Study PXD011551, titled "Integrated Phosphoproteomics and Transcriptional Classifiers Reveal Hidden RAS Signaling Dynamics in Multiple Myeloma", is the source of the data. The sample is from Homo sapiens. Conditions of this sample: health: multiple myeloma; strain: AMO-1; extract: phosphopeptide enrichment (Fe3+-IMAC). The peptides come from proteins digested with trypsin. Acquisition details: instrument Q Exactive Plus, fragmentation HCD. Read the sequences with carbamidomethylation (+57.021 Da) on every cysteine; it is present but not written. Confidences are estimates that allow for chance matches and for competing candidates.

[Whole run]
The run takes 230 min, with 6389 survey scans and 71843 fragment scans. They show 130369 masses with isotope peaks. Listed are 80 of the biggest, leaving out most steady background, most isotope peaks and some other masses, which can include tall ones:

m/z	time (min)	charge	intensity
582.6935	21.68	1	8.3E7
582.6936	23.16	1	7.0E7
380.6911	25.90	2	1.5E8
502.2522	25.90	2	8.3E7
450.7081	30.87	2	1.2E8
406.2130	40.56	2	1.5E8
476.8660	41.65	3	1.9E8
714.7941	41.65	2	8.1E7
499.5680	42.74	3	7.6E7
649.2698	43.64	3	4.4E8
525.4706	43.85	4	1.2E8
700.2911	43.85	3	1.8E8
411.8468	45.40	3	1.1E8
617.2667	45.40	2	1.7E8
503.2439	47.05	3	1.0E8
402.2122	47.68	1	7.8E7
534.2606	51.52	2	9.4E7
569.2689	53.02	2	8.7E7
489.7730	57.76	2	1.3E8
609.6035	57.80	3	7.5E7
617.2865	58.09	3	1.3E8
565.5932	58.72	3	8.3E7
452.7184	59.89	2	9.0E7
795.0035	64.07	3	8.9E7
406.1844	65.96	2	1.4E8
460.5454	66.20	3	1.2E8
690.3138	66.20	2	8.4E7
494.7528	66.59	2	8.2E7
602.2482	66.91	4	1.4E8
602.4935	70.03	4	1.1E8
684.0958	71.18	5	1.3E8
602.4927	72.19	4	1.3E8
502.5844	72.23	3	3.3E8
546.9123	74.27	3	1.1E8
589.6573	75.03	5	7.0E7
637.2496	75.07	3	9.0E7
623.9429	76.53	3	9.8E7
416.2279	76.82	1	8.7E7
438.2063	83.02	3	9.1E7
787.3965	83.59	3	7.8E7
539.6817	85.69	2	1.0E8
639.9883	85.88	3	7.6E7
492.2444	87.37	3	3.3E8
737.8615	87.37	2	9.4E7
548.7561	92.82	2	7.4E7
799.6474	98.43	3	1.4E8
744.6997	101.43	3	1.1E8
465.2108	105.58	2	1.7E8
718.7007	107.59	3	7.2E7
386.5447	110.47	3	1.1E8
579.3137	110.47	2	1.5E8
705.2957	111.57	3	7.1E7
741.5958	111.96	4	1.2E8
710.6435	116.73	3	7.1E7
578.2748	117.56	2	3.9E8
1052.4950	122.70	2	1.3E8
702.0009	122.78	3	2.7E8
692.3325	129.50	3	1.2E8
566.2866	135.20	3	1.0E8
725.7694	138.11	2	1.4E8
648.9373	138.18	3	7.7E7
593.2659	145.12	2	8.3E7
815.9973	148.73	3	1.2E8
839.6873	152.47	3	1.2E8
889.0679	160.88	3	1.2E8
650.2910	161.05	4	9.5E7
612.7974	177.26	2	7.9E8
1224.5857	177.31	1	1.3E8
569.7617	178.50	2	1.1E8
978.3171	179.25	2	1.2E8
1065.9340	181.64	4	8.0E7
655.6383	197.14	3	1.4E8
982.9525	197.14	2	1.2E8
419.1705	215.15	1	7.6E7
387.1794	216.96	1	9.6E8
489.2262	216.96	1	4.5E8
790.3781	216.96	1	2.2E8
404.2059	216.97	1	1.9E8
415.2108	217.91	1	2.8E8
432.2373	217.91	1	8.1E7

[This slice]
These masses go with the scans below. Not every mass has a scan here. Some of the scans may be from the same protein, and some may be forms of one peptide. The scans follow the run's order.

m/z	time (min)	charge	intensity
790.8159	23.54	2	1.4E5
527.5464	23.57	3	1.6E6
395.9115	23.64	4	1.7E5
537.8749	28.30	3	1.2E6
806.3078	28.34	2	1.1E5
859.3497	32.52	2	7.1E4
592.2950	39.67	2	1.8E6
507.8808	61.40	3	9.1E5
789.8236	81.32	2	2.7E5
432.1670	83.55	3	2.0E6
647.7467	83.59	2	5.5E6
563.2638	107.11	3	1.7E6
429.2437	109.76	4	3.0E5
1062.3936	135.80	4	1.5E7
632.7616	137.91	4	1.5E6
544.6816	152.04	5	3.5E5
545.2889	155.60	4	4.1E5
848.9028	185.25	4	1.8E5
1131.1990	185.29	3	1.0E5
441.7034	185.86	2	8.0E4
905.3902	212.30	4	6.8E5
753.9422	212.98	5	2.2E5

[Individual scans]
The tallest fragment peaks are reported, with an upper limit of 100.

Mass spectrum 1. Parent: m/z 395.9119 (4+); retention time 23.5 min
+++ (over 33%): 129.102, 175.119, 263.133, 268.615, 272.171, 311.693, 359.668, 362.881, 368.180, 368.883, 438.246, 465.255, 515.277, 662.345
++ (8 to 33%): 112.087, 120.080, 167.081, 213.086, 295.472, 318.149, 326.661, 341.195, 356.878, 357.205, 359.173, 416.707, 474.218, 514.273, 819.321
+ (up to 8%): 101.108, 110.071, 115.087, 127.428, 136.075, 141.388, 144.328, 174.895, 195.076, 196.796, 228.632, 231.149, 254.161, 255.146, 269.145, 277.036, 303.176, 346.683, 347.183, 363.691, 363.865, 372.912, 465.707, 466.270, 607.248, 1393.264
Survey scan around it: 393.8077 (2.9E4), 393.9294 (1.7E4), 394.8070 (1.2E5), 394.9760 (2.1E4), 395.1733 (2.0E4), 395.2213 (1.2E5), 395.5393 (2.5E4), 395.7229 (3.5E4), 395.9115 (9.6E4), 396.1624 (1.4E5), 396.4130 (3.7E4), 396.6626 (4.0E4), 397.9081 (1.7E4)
Fragment assignments: 175.119 (y_1), 272.171 (y_2), 268.615 (y_4++), 269.145 (b_4++), 326.661 (b_5++), 254.161 (y_2-H2O), 255.146 (y_2-NH3), 341.195 (y_3-H3PO4), 438.246 (y_4-H3PO4), 318.149 (b_5-NH3++), 368.180 (b_6-H3PO4++), 416.707 (b_7-H3PO4++), 474.218 (b_8-H3PO4++), 101.108 (a_1), 110.071 (imm. H), 112.087 (imm. R-NH3)
Potential peptides: {"KDRHDT[+79.9663]PDPS[+79.9663]PR": 0.99}
Source protein: BUD13 homolog (BUD13, Q9BRD0)

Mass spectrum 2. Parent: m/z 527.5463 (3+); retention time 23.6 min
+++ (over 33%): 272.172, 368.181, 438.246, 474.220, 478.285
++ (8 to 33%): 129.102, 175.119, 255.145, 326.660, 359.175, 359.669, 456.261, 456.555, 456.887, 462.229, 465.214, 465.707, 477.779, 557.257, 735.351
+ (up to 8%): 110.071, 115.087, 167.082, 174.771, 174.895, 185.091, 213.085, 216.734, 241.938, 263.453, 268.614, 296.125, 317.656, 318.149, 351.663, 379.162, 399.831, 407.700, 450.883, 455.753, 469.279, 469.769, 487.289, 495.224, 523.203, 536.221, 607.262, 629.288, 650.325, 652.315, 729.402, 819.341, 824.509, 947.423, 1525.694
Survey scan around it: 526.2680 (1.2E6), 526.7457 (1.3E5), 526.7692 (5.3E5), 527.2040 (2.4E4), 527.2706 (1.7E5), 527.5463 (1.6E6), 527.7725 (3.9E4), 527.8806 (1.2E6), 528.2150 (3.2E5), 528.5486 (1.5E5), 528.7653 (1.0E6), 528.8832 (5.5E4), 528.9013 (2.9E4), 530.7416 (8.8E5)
The same neutral mass as scan 1, at another charge and at about the same time. The peaks in common include that scan's b_5++, y_1, y_2 and y_4++.
Fragment assignments: 175.119 (y_1), 272.172 (y_2), 536.221 (y_4), 268.614 (y_4++), 652.315 (b_5), 326.660 (b_5++), 523.203 (b_8++), 255.145 (y_2-NH3), 438.246 (y_4-H3PO4), 650.325 (y_6-H3PO4), 317.656 (b_5-H2O++), 318.149 (b_5-NH3++), 735.351 (b_6-H3PO4), 368.181 (b_6-H3PO4++), 947.423 (b_8-H3PO4), 474.220 (b_8-H3PO4++), 185.091 (int. PD-CO), 213.085 (int. PD), 110.071 (imm. H)
Potential peptides: {"KDRHDT[+79.9663]PDPS[+79.9663]PR": 0.90}
Source protein: BUD13 homolog (BUD13, Q9BRD0)

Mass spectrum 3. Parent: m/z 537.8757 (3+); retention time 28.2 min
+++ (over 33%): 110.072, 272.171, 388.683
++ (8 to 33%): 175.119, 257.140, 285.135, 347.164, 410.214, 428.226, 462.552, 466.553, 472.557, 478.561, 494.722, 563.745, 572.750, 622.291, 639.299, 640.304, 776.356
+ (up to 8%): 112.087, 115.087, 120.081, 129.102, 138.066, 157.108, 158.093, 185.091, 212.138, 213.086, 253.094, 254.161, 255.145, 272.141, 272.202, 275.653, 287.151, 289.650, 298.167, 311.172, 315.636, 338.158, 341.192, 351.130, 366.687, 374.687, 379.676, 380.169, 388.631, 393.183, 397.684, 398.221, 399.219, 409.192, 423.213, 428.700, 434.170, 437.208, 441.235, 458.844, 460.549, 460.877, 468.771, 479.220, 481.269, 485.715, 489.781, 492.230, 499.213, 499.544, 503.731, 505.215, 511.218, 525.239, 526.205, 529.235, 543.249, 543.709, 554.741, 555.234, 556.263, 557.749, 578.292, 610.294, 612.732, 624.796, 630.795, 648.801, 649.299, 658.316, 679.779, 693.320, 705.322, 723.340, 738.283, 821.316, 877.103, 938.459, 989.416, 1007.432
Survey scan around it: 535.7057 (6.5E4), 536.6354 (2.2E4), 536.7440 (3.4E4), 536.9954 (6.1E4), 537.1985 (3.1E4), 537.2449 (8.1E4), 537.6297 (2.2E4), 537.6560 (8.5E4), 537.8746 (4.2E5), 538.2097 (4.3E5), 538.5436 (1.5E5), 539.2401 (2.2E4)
Fragment assignments: 175.119 (y_1), 272.171 (y_2), 526.205 (y_4), 738.283 (y_6), 285.135 (b_2), 441.235 (b_3), 578.292 (b_4), 289.650 (b_4++), 693.320 (b_5), 347.164 (b_5++), 543.709 (b_8++), 157.108 (y_1-H2O), 158.093 (y_1-NH3), 254.161 (y_2-H2O), 255.145 (y_2-NH3), 341.192 (y_3-H3PO4), 428.226 (y_4-H3PO4), 543.249 (y_5-H3PO4), 640.304 (y_6-H3PO4), 821.316 (y_7-H3PO4), 338.158 (b_5-H2O++), 776.356 (b_6-H3PO4), 388.683 (b_6-H3PO4++), 437.208 (b_7-H3PO4++), 494.722 (b_8-H3PO4++), 257.140 (a_2), 505.215 (precursor-H3PO4+++), 185.091 (int. PD-CO), 213.086 (int. PD), 253.094 (int. HD), 409.192 (int. RHD), 556.263 (int. FRHD), 110.072 (imm. H), 112.087 (imm. R-NH3), 120.081 (imm. F)
Potential peptides: {"HFRHDT[+79.9663]PDSS[+79.9663]PR": 0.95}
Source protein: BUD13 homolog (BUD13, Q9BRD0)

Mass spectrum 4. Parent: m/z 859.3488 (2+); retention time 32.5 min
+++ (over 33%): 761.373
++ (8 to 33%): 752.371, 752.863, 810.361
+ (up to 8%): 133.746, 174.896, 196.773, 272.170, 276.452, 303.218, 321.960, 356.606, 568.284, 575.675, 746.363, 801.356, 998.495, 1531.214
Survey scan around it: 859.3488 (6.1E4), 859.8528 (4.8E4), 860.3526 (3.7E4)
Fragment assignments: -
Potential peptides: not identified

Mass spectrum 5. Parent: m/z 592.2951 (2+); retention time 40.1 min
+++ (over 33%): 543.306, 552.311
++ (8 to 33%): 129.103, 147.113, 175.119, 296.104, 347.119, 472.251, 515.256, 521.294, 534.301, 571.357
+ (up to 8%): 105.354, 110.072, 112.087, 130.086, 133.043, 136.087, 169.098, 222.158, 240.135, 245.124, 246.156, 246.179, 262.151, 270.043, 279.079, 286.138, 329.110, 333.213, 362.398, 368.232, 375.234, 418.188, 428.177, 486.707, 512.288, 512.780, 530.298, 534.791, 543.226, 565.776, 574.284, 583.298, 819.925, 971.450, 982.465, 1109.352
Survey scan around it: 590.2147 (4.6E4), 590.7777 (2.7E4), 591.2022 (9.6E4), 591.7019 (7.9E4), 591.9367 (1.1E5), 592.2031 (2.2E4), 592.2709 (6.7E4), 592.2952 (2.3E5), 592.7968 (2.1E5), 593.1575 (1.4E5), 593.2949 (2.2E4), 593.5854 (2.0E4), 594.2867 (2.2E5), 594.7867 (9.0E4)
Fragment assignments: -
Potential peptides: no confident match

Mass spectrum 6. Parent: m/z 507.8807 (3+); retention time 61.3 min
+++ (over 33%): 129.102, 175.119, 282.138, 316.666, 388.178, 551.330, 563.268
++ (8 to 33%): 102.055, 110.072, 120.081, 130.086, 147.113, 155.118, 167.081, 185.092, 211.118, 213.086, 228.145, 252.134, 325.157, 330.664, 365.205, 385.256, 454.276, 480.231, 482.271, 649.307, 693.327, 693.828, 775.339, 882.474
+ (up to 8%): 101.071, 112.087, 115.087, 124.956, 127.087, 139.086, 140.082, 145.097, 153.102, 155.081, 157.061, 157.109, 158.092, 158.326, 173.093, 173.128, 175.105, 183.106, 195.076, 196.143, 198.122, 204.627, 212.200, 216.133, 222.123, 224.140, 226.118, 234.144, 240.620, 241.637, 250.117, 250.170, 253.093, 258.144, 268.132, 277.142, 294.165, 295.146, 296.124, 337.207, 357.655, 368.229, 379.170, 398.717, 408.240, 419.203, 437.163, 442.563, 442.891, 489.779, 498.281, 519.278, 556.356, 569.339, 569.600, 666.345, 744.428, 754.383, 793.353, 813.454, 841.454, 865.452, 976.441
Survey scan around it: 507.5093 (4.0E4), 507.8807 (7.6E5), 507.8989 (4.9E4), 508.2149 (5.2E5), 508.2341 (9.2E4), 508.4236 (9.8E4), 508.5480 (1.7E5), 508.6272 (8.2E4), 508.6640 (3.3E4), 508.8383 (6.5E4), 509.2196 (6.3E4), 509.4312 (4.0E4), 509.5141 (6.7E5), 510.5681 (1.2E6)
Fragment assignments: 175.119 (y_1), 385.256 (y_3), 649.307 (y_5), 325.157 (y_5++), 228.145 (b_2), 365.205 (b_3), 183.106 (b_3++), 480.231 (b_4), 240.620 (b_4++), 437.163 (b_7++), 157.109 (y_1-H2O), 158.092 (y_1-NH3), 368.229 (y_3-NH3), 454.276 (y_4-H3PO4), 551.330 (y_5-H3PO4), 211.118 (b_2-NH3), 563.268 (b_5-H3PO4), 282.138 (b_5-H3PO4++), 330.664 (b_6-H3PO4++), 388.178 (b_7-H3PO4++), 337.207 (a_3), 185.092 (int. PD-CO), 213.086 (int. PD), 253.093 (int. HD), 294.165 (int. RH), 110.072 (imm. H), 112.087 (imm. R-NH3)
Potential peptides: {"ARHDT[+79.9663]PDPS[+79.9663]PLR": 0.99}
Source protein: BUD13 homolog (BUD13, Q9BRD0)

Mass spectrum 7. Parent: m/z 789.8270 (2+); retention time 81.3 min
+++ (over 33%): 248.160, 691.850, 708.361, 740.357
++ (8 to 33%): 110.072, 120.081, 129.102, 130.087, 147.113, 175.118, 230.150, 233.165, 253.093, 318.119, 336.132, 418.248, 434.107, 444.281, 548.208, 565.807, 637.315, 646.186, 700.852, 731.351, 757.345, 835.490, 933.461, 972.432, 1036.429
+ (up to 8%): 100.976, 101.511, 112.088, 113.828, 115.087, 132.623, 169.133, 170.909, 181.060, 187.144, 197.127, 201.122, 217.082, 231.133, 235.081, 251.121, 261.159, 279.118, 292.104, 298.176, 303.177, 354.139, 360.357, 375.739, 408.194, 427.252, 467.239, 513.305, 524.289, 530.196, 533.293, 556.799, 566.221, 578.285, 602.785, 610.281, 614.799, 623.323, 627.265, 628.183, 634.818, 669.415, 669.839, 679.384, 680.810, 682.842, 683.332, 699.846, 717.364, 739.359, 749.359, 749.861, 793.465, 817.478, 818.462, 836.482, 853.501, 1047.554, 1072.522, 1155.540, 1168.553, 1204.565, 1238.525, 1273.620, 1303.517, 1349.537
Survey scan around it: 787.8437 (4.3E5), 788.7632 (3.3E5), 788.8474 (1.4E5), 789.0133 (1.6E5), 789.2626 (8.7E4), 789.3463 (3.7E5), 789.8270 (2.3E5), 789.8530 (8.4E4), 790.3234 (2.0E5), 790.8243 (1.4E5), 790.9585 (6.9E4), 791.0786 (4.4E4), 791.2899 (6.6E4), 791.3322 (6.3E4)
Fragment assignments: 175.118 (y_1), 303.177 (y_3), 669.415 (y_6), 933.461 (y_8), 467.239 (y_8++), 253.093 (b_2), 434.107 (b_3), 646.186 (b_5), 835.490 (y_8-H3PO4), 418.248 (y_8-H3PO4++), 524.289 (y_10-H3PO4++), 614.799 (y_11-H3PO4++), 235.081 (b_2-H2O), 336.132 (b_3-H3PO4), 548.208 (b_5-H3PO4), 110.072 (imm. H), 112.088 (imm. R-NH3)
Potential peptides: {"HDT[+79.9663]PDPS[+79.9663]PLRGAR": 0.99}
Source protein: BUD13 homolog (BUD13, Q9BRD0)

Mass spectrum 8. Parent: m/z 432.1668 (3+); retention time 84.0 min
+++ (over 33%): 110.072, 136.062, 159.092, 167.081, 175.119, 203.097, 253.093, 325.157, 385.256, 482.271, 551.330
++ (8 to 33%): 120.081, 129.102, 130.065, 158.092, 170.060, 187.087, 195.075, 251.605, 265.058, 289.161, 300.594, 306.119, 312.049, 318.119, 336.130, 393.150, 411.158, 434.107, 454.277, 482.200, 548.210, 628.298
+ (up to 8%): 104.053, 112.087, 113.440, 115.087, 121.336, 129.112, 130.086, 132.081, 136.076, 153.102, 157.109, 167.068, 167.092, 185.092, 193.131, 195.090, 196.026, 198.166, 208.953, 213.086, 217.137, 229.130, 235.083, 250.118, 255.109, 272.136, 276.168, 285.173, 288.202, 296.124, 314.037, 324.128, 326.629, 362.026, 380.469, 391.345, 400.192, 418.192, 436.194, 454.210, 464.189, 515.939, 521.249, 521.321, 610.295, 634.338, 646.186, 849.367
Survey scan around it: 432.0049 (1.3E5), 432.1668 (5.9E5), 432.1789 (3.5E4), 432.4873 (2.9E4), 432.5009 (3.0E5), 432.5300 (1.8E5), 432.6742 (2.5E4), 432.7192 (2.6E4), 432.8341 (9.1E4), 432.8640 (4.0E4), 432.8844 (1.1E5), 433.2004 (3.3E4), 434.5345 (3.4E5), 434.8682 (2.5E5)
Against scan 6, the neutral mass is about 227.14 Da lighter. The peaks in common include that scan's y_1, y_3 and y_5++. Moved by the same mass: scan 6's b_4 to 253.093 (b_2 here).
Fragment assignments: 175.119 (y_1), 288.202 (y_2), 385.256 (y_3), 193.131 (y_3++), 325.157 (y_5++), 253.093 (b_2), 434.107 (b_3), 646.186 (b_5), 157.109 (y_1-H2O), 158.092 (y_1-NH3), 454.277 (y_4-H3PO4), 551.330 (y_5-H3PO4), 276.168 (y_5-H3PO4++), 235.083 (b_2-H2O), 336.130 (b_3-H3PO4), 548.210 (b_5-H3PO4), 110.072 (imm. H), 112.087 (imm. R-NH3), 129.112 (imm. R)
Potential peptides: {"HDT[+79.9663]PDPS[+79.9663]PLR": 0.99}
Source protein: BUD13 homolog (BUD13, Q9BRD0)

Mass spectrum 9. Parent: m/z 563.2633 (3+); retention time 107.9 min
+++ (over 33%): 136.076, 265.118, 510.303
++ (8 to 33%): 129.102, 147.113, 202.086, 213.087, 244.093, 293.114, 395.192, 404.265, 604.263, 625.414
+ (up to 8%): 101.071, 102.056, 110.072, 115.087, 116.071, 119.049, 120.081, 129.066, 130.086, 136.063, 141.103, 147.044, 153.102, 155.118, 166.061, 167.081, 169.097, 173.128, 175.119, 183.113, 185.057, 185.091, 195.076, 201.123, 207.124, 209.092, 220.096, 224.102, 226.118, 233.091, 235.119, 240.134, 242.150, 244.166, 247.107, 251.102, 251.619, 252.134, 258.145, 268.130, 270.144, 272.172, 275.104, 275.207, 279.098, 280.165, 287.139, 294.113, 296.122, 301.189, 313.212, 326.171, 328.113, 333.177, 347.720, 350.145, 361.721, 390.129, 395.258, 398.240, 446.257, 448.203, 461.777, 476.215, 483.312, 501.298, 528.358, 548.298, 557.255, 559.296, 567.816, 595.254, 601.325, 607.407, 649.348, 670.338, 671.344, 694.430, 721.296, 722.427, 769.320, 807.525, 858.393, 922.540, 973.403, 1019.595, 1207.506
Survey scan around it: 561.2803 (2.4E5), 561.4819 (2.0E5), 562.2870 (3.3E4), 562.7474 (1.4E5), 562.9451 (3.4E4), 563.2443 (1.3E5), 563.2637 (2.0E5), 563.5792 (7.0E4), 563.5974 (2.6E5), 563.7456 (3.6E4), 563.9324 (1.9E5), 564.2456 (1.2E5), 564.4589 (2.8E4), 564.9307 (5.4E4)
Fragment assignments: 147.113 (y_1), 275.207 (y_2), 528.358 (y_4), 625.414 (y_5), 313.212 (y_5++), 559.296 (y_9++), 293.114 (b_2), 129.102 (y_1-H2O), 130.086 (y_1-NH3), 694.430 (y_6-H3PO4), 347.720 (y_6-H3PO4++), 807.525 (y_7-H3PO4), 404.265 (y_7-H3PO4++), 922.540 (y_8-H3PO4), 461.777 (y_8-H3PO4++), 1019.595 (y_9-H3PO4), 510.303 (y_9-H3PO4++), 567.816 (y_10-H3PO4++), 649.348 (y_11-H3PO4++), 275.104 (b_2-H2O), 265.118 (a_2), 557.255 (precursor-H2O+++), 185.091 (int. DP-CO), 213.087 (int. DP), 251.102 (int. YD-CO), 279.098 (int. YD), 326.171 (int. PDI), 328.113 (int. DPD), 102.056 (imm. E), 136.076 (imm. Y)
Potential peptides: {"YEYDPDIS[+79.9663]PPRKK": 0.99}
Source protein: BUD13 homolog (BUD13, Q9BRD0)

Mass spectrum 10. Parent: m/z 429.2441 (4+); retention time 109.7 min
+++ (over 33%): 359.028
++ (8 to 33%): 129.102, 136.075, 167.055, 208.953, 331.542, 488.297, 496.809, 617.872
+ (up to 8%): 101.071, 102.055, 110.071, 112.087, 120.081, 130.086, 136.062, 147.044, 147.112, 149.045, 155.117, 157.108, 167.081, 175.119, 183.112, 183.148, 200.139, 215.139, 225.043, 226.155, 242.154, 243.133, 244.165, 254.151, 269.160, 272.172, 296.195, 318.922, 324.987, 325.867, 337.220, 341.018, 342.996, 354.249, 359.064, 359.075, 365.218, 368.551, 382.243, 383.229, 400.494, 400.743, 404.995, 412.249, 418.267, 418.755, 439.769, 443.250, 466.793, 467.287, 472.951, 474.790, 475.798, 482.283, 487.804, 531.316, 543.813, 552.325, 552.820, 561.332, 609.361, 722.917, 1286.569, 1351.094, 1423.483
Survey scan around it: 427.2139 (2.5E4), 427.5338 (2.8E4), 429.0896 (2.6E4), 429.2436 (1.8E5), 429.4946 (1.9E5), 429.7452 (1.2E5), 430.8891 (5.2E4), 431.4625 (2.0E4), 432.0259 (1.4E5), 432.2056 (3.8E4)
Fragment assignments: 175.119 (y_1), 272.172 (y_2), 496.809 (y_8++), 331.542 (y_8+++), 561.332 (y_9++), 617.872 (y_10++), 412.249 (y_10+++), 200.139 (b_2), 157.108 (y_1-H2O), 383.229 (y_6-NH3++), 439.769 (y_7-NH3++), 487.804 (y_8-H2O++), 488.297 (y_8-NH3++), 552.325 (y_9-H2O++), 552.820 (y_9-NH3++), 609.361 (y_10-NH3++), 183.112 (b_2-NH3), 269.160 (b_3-H3PO4), 382.243 (b_4-H3PO4), 102.055 (imm. E), 112.087 (imm. R-NH3)
Potential peptides: {"KAS[+79.9663]ILEPLTRPRPR": 0.99}
Source protein: Protein ELFN1 (ELFN1, P0C7U0)

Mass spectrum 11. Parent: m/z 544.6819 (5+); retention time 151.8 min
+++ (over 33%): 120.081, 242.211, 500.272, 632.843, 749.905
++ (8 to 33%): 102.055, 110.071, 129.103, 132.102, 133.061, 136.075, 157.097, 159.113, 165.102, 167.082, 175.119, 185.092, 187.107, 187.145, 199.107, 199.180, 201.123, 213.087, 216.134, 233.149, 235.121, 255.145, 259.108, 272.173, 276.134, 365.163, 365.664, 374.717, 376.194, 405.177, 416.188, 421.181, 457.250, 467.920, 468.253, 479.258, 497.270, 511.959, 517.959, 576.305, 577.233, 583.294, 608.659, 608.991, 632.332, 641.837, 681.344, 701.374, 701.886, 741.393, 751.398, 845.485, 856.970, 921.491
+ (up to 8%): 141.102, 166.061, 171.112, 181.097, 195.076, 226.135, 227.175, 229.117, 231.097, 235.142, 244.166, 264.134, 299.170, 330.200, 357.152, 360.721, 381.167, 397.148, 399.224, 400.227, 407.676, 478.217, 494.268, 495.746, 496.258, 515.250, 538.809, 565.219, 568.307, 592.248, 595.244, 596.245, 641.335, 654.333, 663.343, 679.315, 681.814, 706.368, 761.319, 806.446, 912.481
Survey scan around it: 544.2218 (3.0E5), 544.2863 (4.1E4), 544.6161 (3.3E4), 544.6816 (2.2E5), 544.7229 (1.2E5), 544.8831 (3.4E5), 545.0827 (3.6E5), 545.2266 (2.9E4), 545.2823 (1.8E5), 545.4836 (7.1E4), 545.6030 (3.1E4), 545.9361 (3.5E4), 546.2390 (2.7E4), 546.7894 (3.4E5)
Fragment assignments: 175.119 (y_1), 272.173 (y_2), 496.258 (y_4), 583.294 (y_5), 654.333 (y_6), 376.194 (y_7++), 576.305 (y_10++), 632.843 (y_11++), 701.374 (y_12++), 467.920 (y_12+++), 749.905 (y_13++), 500.272 (y_13+++), 806.446 (y_14++), 856.970 (y_15++), 921.491 (y_16++), 216.134 (b_2), 397.148 (b_3), 595.244 (b_5), 255.145 (y_2-NH3), 741.393 (y_13-NH3++), 912.481 (y_16-H2O++), 199.107 (b_2-NH3), 299.170 (b_3-H3PO4), 497.270 (b_5-H3PO4), 577.233 (b_5-H2O), 681.344 (b_7-H3PO4), 761.319 (b_7-H2O), 381.167 (b_7-H2O++), 157.097 (int. PS-CO), 159.113 (int. SV-CO), 167.082 (int. PS-H2O), 185.092 (int. PS), 187.107 (int. SV), 201.123 (int. VE-CO), 213.087 (int. ET-H2O), 229.117 (int. VE), 231.097 (int. ET), 235.121 (int. PH), 102.055 (imm. E), 110.071 (imm. H), 120.081 (imm. F), 468.253 (y_12+++ isotope)
Potential peptides: {"SKT[+79.9663]PTPSVETLPHLRPFPASSHPR": 0.95}
Source protein: Calmodulin-regulated spectrin-associated protein 1 (CAMSAP1, Q5T5Y3)

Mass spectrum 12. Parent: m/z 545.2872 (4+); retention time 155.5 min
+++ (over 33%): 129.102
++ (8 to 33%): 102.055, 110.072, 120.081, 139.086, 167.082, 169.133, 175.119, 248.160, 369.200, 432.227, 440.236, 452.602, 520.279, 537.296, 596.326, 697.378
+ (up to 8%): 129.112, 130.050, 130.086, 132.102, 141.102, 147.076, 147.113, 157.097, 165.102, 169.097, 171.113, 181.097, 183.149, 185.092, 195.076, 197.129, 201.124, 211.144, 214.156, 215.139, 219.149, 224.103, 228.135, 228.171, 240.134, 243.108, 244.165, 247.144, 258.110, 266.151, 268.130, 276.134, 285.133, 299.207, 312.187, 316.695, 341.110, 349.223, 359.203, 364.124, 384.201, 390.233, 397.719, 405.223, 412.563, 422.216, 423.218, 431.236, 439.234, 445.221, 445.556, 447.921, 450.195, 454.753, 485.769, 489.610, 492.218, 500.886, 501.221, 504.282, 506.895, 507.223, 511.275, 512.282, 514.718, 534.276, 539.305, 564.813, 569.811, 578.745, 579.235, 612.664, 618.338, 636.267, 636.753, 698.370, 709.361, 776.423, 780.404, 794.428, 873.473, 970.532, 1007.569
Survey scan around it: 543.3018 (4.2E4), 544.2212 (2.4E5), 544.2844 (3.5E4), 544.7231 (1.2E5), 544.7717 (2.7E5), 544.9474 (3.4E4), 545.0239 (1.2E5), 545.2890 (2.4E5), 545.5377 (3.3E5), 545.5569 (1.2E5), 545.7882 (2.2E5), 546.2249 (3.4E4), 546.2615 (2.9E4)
Fragment assignments: 175.119 (y_1), 369.200 (y_3), 440.236 (y_4), 539.305 (y_5), 596.326 (y_6), 697.378 (y_7), 794.428 (y_8), 397.719 (y_8++), 228.171 (b_2), 299.207 (b_3), 316.695 (b_6++), 390.233 (b_7++), 1007.569 (b_9), 776.423 (y_8-H2O), 432.227 (y_9-H3PO4++), 537.296 (y_11-H3PO4++), 211.144 (b_2-NH3), 141.102 (b_3-H2O++), 228.135 (int. GVA), 384.201 (int. VHF), 405.223 (int. APVH), 102.055 (imm. E), 110.072 (imm. H), 120.081 (imm. F), 129.112 (imm. R)
Potential peptides: {"VKAPVHFVEPLS[+79.9663]PTGVAGHR": 0.99}
Source protein: Calmodulin-regulated spectrin-associated protein 1 (CAMSAP1, Q5T5Y3)

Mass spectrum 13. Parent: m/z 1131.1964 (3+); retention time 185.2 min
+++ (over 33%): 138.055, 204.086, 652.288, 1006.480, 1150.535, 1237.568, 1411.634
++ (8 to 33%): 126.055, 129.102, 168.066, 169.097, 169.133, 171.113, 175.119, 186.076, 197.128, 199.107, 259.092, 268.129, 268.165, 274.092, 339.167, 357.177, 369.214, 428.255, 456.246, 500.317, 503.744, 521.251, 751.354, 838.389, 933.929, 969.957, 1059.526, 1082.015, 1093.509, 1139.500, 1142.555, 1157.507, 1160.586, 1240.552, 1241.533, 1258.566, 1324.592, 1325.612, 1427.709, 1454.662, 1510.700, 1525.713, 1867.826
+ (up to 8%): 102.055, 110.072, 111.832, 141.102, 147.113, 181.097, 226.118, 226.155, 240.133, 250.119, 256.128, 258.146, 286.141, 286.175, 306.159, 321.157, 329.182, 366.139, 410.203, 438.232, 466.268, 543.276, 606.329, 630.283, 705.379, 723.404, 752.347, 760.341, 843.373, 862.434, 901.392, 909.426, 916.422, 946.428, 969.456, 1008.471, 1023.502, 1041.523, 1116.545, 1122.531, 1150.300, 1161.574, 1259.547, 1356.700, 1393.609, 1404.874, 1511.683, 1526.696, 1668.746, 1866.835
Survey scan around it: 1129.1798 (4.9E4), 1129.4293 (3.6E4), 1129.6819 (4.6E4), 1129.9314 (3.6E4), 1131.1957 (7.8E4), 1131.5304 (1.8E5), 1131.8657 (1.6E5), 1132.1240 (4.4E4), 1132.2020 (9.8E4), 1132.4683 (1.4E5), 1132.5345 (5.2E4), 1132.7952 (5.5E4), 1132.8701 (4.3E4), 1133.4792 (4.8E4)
Fragment assignments: 175.119 (y_1), 306.159 (y_2), 521.251 (y_4), 652.288 (y_5), 751.354 (y_6), 838.389 (y_7), 909.426 (y_8), 1006.480 (y_9), 503.744 (y_9++), 1093.509 (y_10), 1150.535 (y_11), 1237.568 (y_12), 1324.592 (y_13), 1411.634 (y_14), 1510.700 (y_15), 1668.746 (y_17), 933.929 (y_19++), 969.456 (y_20++), 1157.507 (b_11), 1258.566 (b_12), 1454.662 (b_14), 1525.713 (b_15), 1393.609 (y_14-H2O), 1526.696 (y_32-H3PO4++), 329.182 (b_7-H3PO4++), 1059.526 (b_11-H3PO4), 1139.500 (b_11-H2O), 1160.586 (b_12-H3PO4), 1240.552 (b_12-H2O), 1241.533 (b_12-NH3), 1356.700 (b_14-H3PO4), 141.102 (int. AP-CO), 169.097 (int. AP), 169.133 (int. PV-CO), 171.113 (int. VA), 181.097 (int. TP-H2O), 197.128 (int. PV), 199.107 (int. TP), 240.133 (int. SAV-H2O), 256.128 (int. SPA), 258.146 (int. SAV), 268.129 (int. PTS-H2O), 268.165 (int. PVA), 286.141 (int. PTS), 357.177 (int. APTS), 369.214 (int. TPVA), 456.246 (int. PTSAV), 466.268 (int. PVAPT), 543.276 (int. PTSAVS), 969.957 (y_20++ isotope)
Potential peptides: {"KLS[+79.9663]TTGSSDSITPVAPTSAVSSSGSPASVMTNMR": 0.30, "KLSTTGS[+79.9663]SDSITPVAPTSAVSSSGSPASVMTNMR": 0.20, "KLST[+79.9663]TGSSDSITPVAPTSAVSSSGSPASVMTNMR": 0.20, "KLSTT[+79.9663]GSSDSITPVAPTSAVSSSGSPASVMTNMR": 0.15}
The site of the modification is ambiguous.
Source protein: TSC22 domain family protein 1 (TSC22D1, Q15714)

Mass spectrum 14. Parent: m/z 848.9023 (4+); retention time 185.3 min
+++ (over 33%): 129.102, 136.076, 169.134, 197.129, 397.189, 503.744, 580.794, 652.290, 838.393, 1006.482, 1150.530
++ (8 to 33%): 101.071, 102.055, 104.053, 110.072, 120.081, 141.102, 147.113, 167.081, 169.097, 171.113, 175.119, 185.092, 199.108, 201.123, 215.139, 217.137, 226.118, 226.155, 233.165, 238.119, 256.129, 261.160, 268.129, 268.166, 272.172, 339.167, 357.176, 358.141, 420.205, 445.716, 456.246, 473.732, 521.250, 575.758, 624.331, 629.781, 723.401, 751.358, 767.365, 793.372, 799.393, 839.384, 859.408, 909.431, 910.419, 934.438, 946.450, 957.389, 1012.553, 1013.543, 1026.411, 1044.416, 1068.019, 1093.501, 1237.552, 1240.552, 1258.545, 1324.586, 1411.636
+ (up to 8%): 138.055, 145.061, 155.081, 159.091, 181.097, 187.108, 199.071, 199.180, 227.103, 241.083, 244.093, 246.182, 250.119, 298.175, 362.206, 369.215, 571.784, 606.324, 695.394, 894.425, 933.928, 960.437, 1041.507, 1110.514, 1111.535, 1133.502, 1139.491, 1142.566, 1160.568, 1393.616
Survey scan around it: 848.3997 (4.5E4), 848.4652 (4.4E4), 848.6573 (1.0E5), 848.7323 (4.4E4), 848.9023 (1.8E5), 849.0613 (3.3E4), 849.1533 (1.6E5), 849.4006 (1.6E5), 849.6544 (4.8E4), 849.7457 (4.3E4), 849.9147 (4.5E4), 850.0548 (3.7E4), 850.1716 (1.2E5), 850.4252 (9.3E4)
Fragment assignments: 175.119 (y_1), 420.205 (y_3), 521.250 (y_4), 652.290 (y_5), 751.358 (y_6), 838.393 (y_7), 909.431 (y_8), 1006.482 (y_9), 503.744 (y_9++), 1093.501 (y_10), 1150.530 (y_11), 1237.552 (y_12), 1324.586 (y_13), 1411.636 (y_14), 933.928 (y_19++), 957.389 (b_9), 1044.416 (b_10), 1258.545 (b_12), 629.781 (b_12++), 1133.502 (y_11-NH3), 1393.616 (y_14-H2O), 960.437 (y_20-H2O++), 859.408 (b_9-H3PO4), 946.450 (b_10-H3PO4), 1026.411 (b_10-H2O), 473.732 (b_10-H3PO4++), 1139.491 (b_11-H2O), 1160.568 (b_12-H3PO4), 1240.552 (b_12-H2O), 580.794 (b_12-H3PO4++), 141.102 (int. AP-CO), 145.061 (int. GS), 167.081 (int. SP-H2O), 169.097 (int. AP), 169.134 (int. PV-CO), 171.113 (int. VA), 181.097 (int. TP-H2O), 185.092 (int. SP), 187.108 (int. VS), 197.129 (int. PV), 199.108 (int. TP), 201.123 (int. SI), 215.139 (int. IT), 238.119 (int. SPA-H2O), 256.129 (int. SPA), 268.166 (int. PVA), 298.175 (int. TPV), 357.176 (int. APTS), 369.215 (int. TPVA), 456.246 (int. PTSAV), 104.053 (imm. M), 934.438 (y_19++ isotope)
Potential peptides: {"KLS[+79.9663]TTGSSDSITPVAPTSAVSSSGSPASVMTNMR selected as M+1": 0.35, "KLSTTGS[+79.9663]SDSITPVAPTSAVSSSGSPASVMTNMR selected as M+1": 0.25, "KLST[+79.9663]TGSSDSITPVAPTSAVSSSGSPASVMTNMR selected as M+1": 0.15, "KLSTT[+79.9663]GSSDSITPVAPTSAVSSSGSPASVMTNMR selected as M+1": 0.15}
The site of the modification is ambiguous.
Source protein: TSC22 domain family protein 1 (TSC22D1, Q15714)

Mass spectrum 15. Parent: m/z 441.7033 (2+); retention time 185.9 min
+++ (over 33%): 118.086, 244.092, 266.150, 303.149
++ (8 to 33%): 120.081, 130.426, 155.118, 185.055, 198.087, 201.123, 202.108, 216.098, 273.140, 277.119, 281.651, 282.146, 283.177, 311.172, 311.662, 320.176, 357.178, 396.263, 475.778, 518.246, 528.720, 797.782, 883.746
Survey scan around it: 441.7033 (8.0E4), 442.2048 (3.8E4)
Fragment assignments: 118.086 (y_1), 244.092 (b_2), 357.178 (b_3), 216.098 (a_2)
Potential peptides: {"NEIQS[+79.9663]LV": 0.95}
Source protein: Tumor necrosis factor receptor superfamily member 6 (FAS, P25445)

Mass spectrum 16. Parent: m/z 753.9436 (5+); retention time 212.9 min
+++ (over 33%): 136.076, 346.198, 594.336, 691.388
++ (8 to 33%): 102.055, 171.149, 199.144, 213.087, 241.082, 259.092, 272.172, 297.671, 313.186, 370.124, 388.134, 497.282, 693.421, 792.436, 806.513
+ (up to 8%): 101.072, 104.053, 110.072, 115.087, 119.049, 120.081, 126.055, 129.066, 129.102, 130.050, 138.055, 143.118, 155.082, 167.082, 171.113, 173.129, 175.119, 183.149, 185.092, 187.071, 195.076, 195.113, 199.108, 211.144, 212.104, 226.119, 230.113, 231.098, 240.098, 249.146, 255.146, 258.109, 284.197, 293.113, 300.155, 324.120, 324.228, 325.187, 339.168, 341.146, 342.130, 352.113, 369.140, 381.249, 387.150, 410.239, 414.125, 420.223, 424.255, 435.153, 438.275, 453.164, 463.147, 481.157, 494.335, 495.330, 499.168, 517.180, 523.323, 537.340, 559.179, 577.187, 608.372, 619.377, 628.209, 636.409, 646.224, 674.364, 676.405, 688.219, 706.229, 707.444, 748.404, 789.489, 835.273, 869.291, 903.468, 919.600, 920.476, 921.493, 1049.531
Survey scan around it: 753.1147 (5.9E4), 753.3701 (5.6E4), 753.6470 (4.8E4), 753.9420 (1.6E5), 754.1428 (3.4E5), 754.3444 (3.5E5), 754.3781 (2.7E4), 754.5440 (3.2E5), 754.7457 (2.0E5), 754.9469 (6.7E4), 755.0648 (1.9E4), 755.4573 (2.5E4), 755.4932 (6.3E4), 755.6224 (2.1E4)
Fragment assignments: 175.119 (y_1), 272.172 (y_2), 497.282 (y_4), 249.146 (y_4++), 594.336 (y_5), 297.671 (y_5++), 691.388 (y_6), 346.198 (y_6++), 792.436 (y_7), 1049.531 (y_9), 199.144 (b_2), 313.186 (b_3), 410.239 (b_4), 523.323 (b_5), 636.409 (b_6), 806.513 (b_8), 919.600 (b_9), 255.146 (y_2-NH3), 674.364 (y_6-NH3), 903.468 (y_8-NH3), 619.377 (b_6-NH3), 676.405 (b_7-NH3), 789.489 (b_8-NH3), 171.149 (a_2), 495.330 (a_5), 143.118 (int. IG-CO), 171.113 (int. IG), 183.149 (int. PL-CO), 187.071 (int. GE), 195.113 (int. PP), 199.108 (int. TP), 211.144 (int. PL), 212.104 (int. NP), 226.119 (int. PQ), 230.113 (int. QT), 231.098 (int. EE-CO), 240.098 (int. EQ-H2O), 241.082 (int. EE-H2O), 258.109 (int. EQ), 259.092 (int. EE), 284.197 (int. LIG), 293.113 (int. EY), 300.155 (int. LGE), 324.228 (int. PLI), 325.187 (int. NPL), 369.140 (int. EEQ-H2O), 370.124 (int. EEE-H2O), 381.249 (int. PLIG), 387.150 (int. EEQ), 388.134 (int. EEE), 420.223 (int. PPPQ), 424.255 (int. VNPL), 494.335 (int. PLIGL), 517.180 (int. EEEE), 101.072 (imm. Q), 102.055 (imm. E), 136.076 (imm. Y)
Potential peptides: {"VVNPLIGLLGEYGGDS[+79.9663]DYEEEEEEEQTPPPQPR": 0.40, "VVNPLIGLLGEY[+79.9663]GGDSDYEEEEEEEQTPPPQPR": 0.25, "VVNPLIGLLGEYGGDSDY[+79.9663]EEEEEEEQTPPPQPR": 0.20}
The site of the modification is ambiguous.
Source protein: RNA-binding protein 6 (RBM6, P78332)

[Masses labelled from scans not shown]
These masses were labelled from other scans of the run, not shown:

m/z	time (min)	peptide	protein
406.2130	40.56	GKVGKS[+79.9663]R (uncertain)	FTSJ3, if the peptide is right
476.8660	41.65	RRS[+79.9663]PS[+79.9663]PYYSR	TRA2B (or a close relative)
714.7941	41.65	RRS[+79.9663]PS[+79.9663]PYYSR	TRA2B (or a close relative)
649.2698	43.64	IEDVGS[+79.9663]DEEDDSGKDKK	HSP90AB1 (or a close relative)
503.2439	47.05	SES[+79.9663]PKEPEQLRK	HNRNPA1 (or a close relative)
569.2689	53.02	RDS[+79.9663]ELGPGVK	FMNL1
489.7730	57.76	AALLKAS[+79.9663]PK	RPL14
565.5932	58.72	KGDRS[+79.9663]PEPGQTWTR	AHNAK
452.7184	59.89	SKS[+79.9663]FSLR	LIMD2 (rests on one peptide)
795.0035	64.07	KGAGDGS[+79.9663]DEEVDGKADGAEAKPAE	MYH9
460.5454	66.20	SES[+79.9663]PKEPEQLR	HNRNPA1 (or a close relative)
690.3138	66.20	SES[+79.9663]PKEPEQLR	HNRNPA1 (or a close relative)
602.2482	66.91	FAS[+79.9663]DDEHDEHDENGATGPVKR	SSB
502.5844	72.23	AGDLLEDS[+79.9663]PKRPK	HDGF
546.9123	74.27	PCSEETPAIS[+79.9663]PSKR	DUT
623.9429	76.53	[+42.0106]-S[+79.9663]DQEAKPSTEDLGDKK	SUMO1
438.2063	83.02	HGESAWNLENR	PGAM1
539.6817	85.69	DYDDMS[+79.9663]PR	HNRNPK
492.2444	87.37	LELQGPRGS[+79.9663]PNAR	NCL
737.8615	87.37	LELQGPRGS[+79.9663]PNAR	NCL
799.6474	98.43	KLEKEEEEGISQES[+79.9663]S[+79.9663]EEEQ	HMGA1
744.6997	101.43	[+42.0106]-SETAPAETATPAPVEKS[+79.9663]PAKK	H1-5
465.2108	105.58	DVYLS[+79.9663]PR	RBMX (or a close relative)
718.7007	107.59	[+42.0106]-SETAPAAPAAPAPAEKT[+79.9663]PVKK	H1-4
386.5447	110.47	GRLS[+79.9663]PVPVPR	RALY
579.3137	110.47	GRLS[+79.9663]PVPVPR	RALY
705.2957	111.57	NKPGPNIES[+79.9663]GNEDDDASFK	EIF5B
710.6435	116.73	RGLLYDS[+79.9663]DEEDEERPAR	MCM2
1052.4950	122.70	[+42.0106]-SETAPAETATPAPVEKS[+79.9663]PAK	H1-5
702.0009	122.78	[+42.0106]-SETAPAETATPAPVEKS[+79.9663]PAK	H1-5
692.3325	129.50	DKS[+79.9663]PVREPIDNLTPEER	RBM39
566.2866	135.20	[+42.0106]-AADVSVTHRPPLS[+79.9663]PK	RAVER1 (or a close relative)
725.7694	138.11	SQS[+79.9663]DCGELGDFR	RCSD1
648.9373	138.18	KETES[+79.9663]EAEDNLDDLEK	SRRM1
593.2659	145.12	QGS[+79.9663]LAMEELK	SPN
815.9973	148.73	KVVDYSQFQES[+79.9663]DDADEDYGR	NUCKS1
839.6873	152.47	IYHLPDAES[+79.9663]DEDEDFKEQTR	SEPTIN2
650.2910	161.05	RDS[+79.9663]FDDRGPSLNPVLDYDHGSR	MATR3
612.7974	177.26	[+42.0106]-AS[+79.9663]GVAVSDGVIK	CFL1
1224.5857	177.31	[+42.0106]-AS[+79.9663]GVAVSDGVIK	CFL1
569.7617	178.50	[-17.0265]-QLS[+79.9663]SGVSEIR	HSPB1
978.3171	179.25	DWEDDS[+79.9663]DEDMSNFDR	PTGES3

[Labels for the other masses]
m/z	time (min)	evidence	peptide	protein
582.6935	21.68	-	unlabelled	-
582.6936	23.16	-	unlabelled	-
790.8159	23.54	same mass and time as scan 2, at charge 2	KDRHDT[+79.9663]PDPS[+79.9663]PR	BUD13
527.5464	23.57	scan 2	KDRHDT[+79.9663]PDPS[+79.9663]PR	BUD13
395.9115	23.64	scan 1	KDRHDT[+79.9663]PDPS[+79.9663]PR	BUD13
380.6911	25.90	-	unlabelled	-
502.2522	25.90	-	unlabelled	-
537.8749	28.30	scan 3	HFRHDT[+79.9663]PDSS[+79.9663]PR	BUD13
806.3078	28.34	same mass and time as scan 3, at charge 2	HFRHDT[+79.9663]PDSS[+79.9663]PR	BUD13
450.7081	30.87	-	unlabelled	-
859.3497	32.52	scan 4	unlabelled	-
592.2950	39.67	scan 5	unlabelled	-
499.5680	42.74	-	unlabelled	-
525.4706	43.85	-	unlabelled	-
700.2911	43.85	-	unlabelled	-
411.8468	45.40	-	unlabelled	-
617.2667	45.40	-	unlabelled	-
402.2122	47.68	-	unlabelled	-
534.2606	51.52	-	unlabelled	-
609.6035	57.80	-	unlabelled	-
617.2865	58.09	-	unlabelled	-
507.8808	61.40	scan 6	ARHDT[+79.9663]PDPS[+79.9663]PLR	BUD13
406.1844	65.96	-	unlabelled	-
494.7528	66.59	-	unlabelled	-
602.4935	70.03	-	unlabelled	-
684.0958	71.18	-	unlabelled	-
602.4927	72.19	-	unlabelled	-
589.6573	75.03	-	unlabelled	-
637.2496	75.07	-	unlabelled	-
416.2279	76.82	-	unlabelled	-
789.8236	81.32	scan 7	HDT[+79.9663]PDPS[+79.9663]PLRGAR	BUD13
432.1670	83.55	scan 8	HDT[+79.9663]PDPS[+79.9663]PLR	BUD13
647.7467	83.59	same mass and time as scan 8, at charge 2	HDT[+79.9663]PDPS[+79.9663]PLR	BUD13
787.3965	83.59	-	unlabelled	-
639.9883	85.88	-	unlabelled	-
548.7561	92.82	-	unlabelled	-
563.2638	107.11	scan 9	YEYDPDIS[+79.9663]PPRKK	BUD13
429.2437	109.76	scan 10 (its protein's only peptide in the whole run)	KAS[+79.9663]ILEPLTRPRPR	ELFN1 (rests on one peptide)
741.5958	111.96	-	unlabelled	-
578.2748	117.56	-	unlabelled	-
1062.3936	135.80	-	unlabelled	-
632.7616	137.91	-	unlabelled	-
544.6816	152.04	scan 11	SKT[+79.9663]PTPSVETLPHLRPFPASSHPR	CAMSAP1
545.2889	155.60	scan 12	VKAPVHFVEPLS[+79.9663]PTGVAGHR	CAMSAP1
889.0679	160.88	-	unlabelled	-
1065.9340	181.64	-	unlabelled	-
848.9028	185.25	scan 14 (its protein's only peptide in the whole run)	KLS[+79.9663]TTGSSDSITPVAPTSAVSSSGSPASVMTNMR selected as M+1 (site uncertain)	TSC22D1 (rests on one peptide)
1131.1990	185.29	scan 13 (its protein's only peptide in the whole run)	KLS[+79.9663]TTGSSDSITPVAPTSAVSSSGSPASVMTNMR (site uncertain)	TSC22D1 (rests on one peptide)
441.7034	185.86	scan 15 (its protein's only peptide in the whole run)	NEIQS[+79.9663]LV	FAS (rests on one peptide)
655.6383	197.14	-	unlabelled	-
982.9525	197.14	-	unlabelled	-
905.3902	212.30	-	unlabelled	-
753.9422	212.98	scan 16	VVNPLIGLLGEYGGDS[+79.9663]DYEEEEEEEQTPPPQPR (site uncertain)	RBM6
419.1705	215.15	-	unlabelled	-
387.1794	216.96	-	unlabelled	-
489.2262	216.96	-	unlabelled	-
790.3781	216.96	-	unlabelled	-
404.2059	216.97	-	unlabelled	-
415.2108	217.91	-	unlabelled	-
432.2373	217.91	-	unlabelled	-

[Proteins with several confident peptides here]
- Scans 1, 2, 3, 6, 7, 8 and 9: 6 peptides of BUD13 homolog (BUD13, Q9BRD0). These scans cover residues 118-129, 142-153, 155-169 and 318-330 of its 619 residues.
- Scans 11 and 12: 2 peptides of Calmodulin-regulated spectrin-associated protein 1 (CAMSAP1, Q5T5Y3). These scans cover residues 1069-1088 and 1120-1143 of its 1602 residues.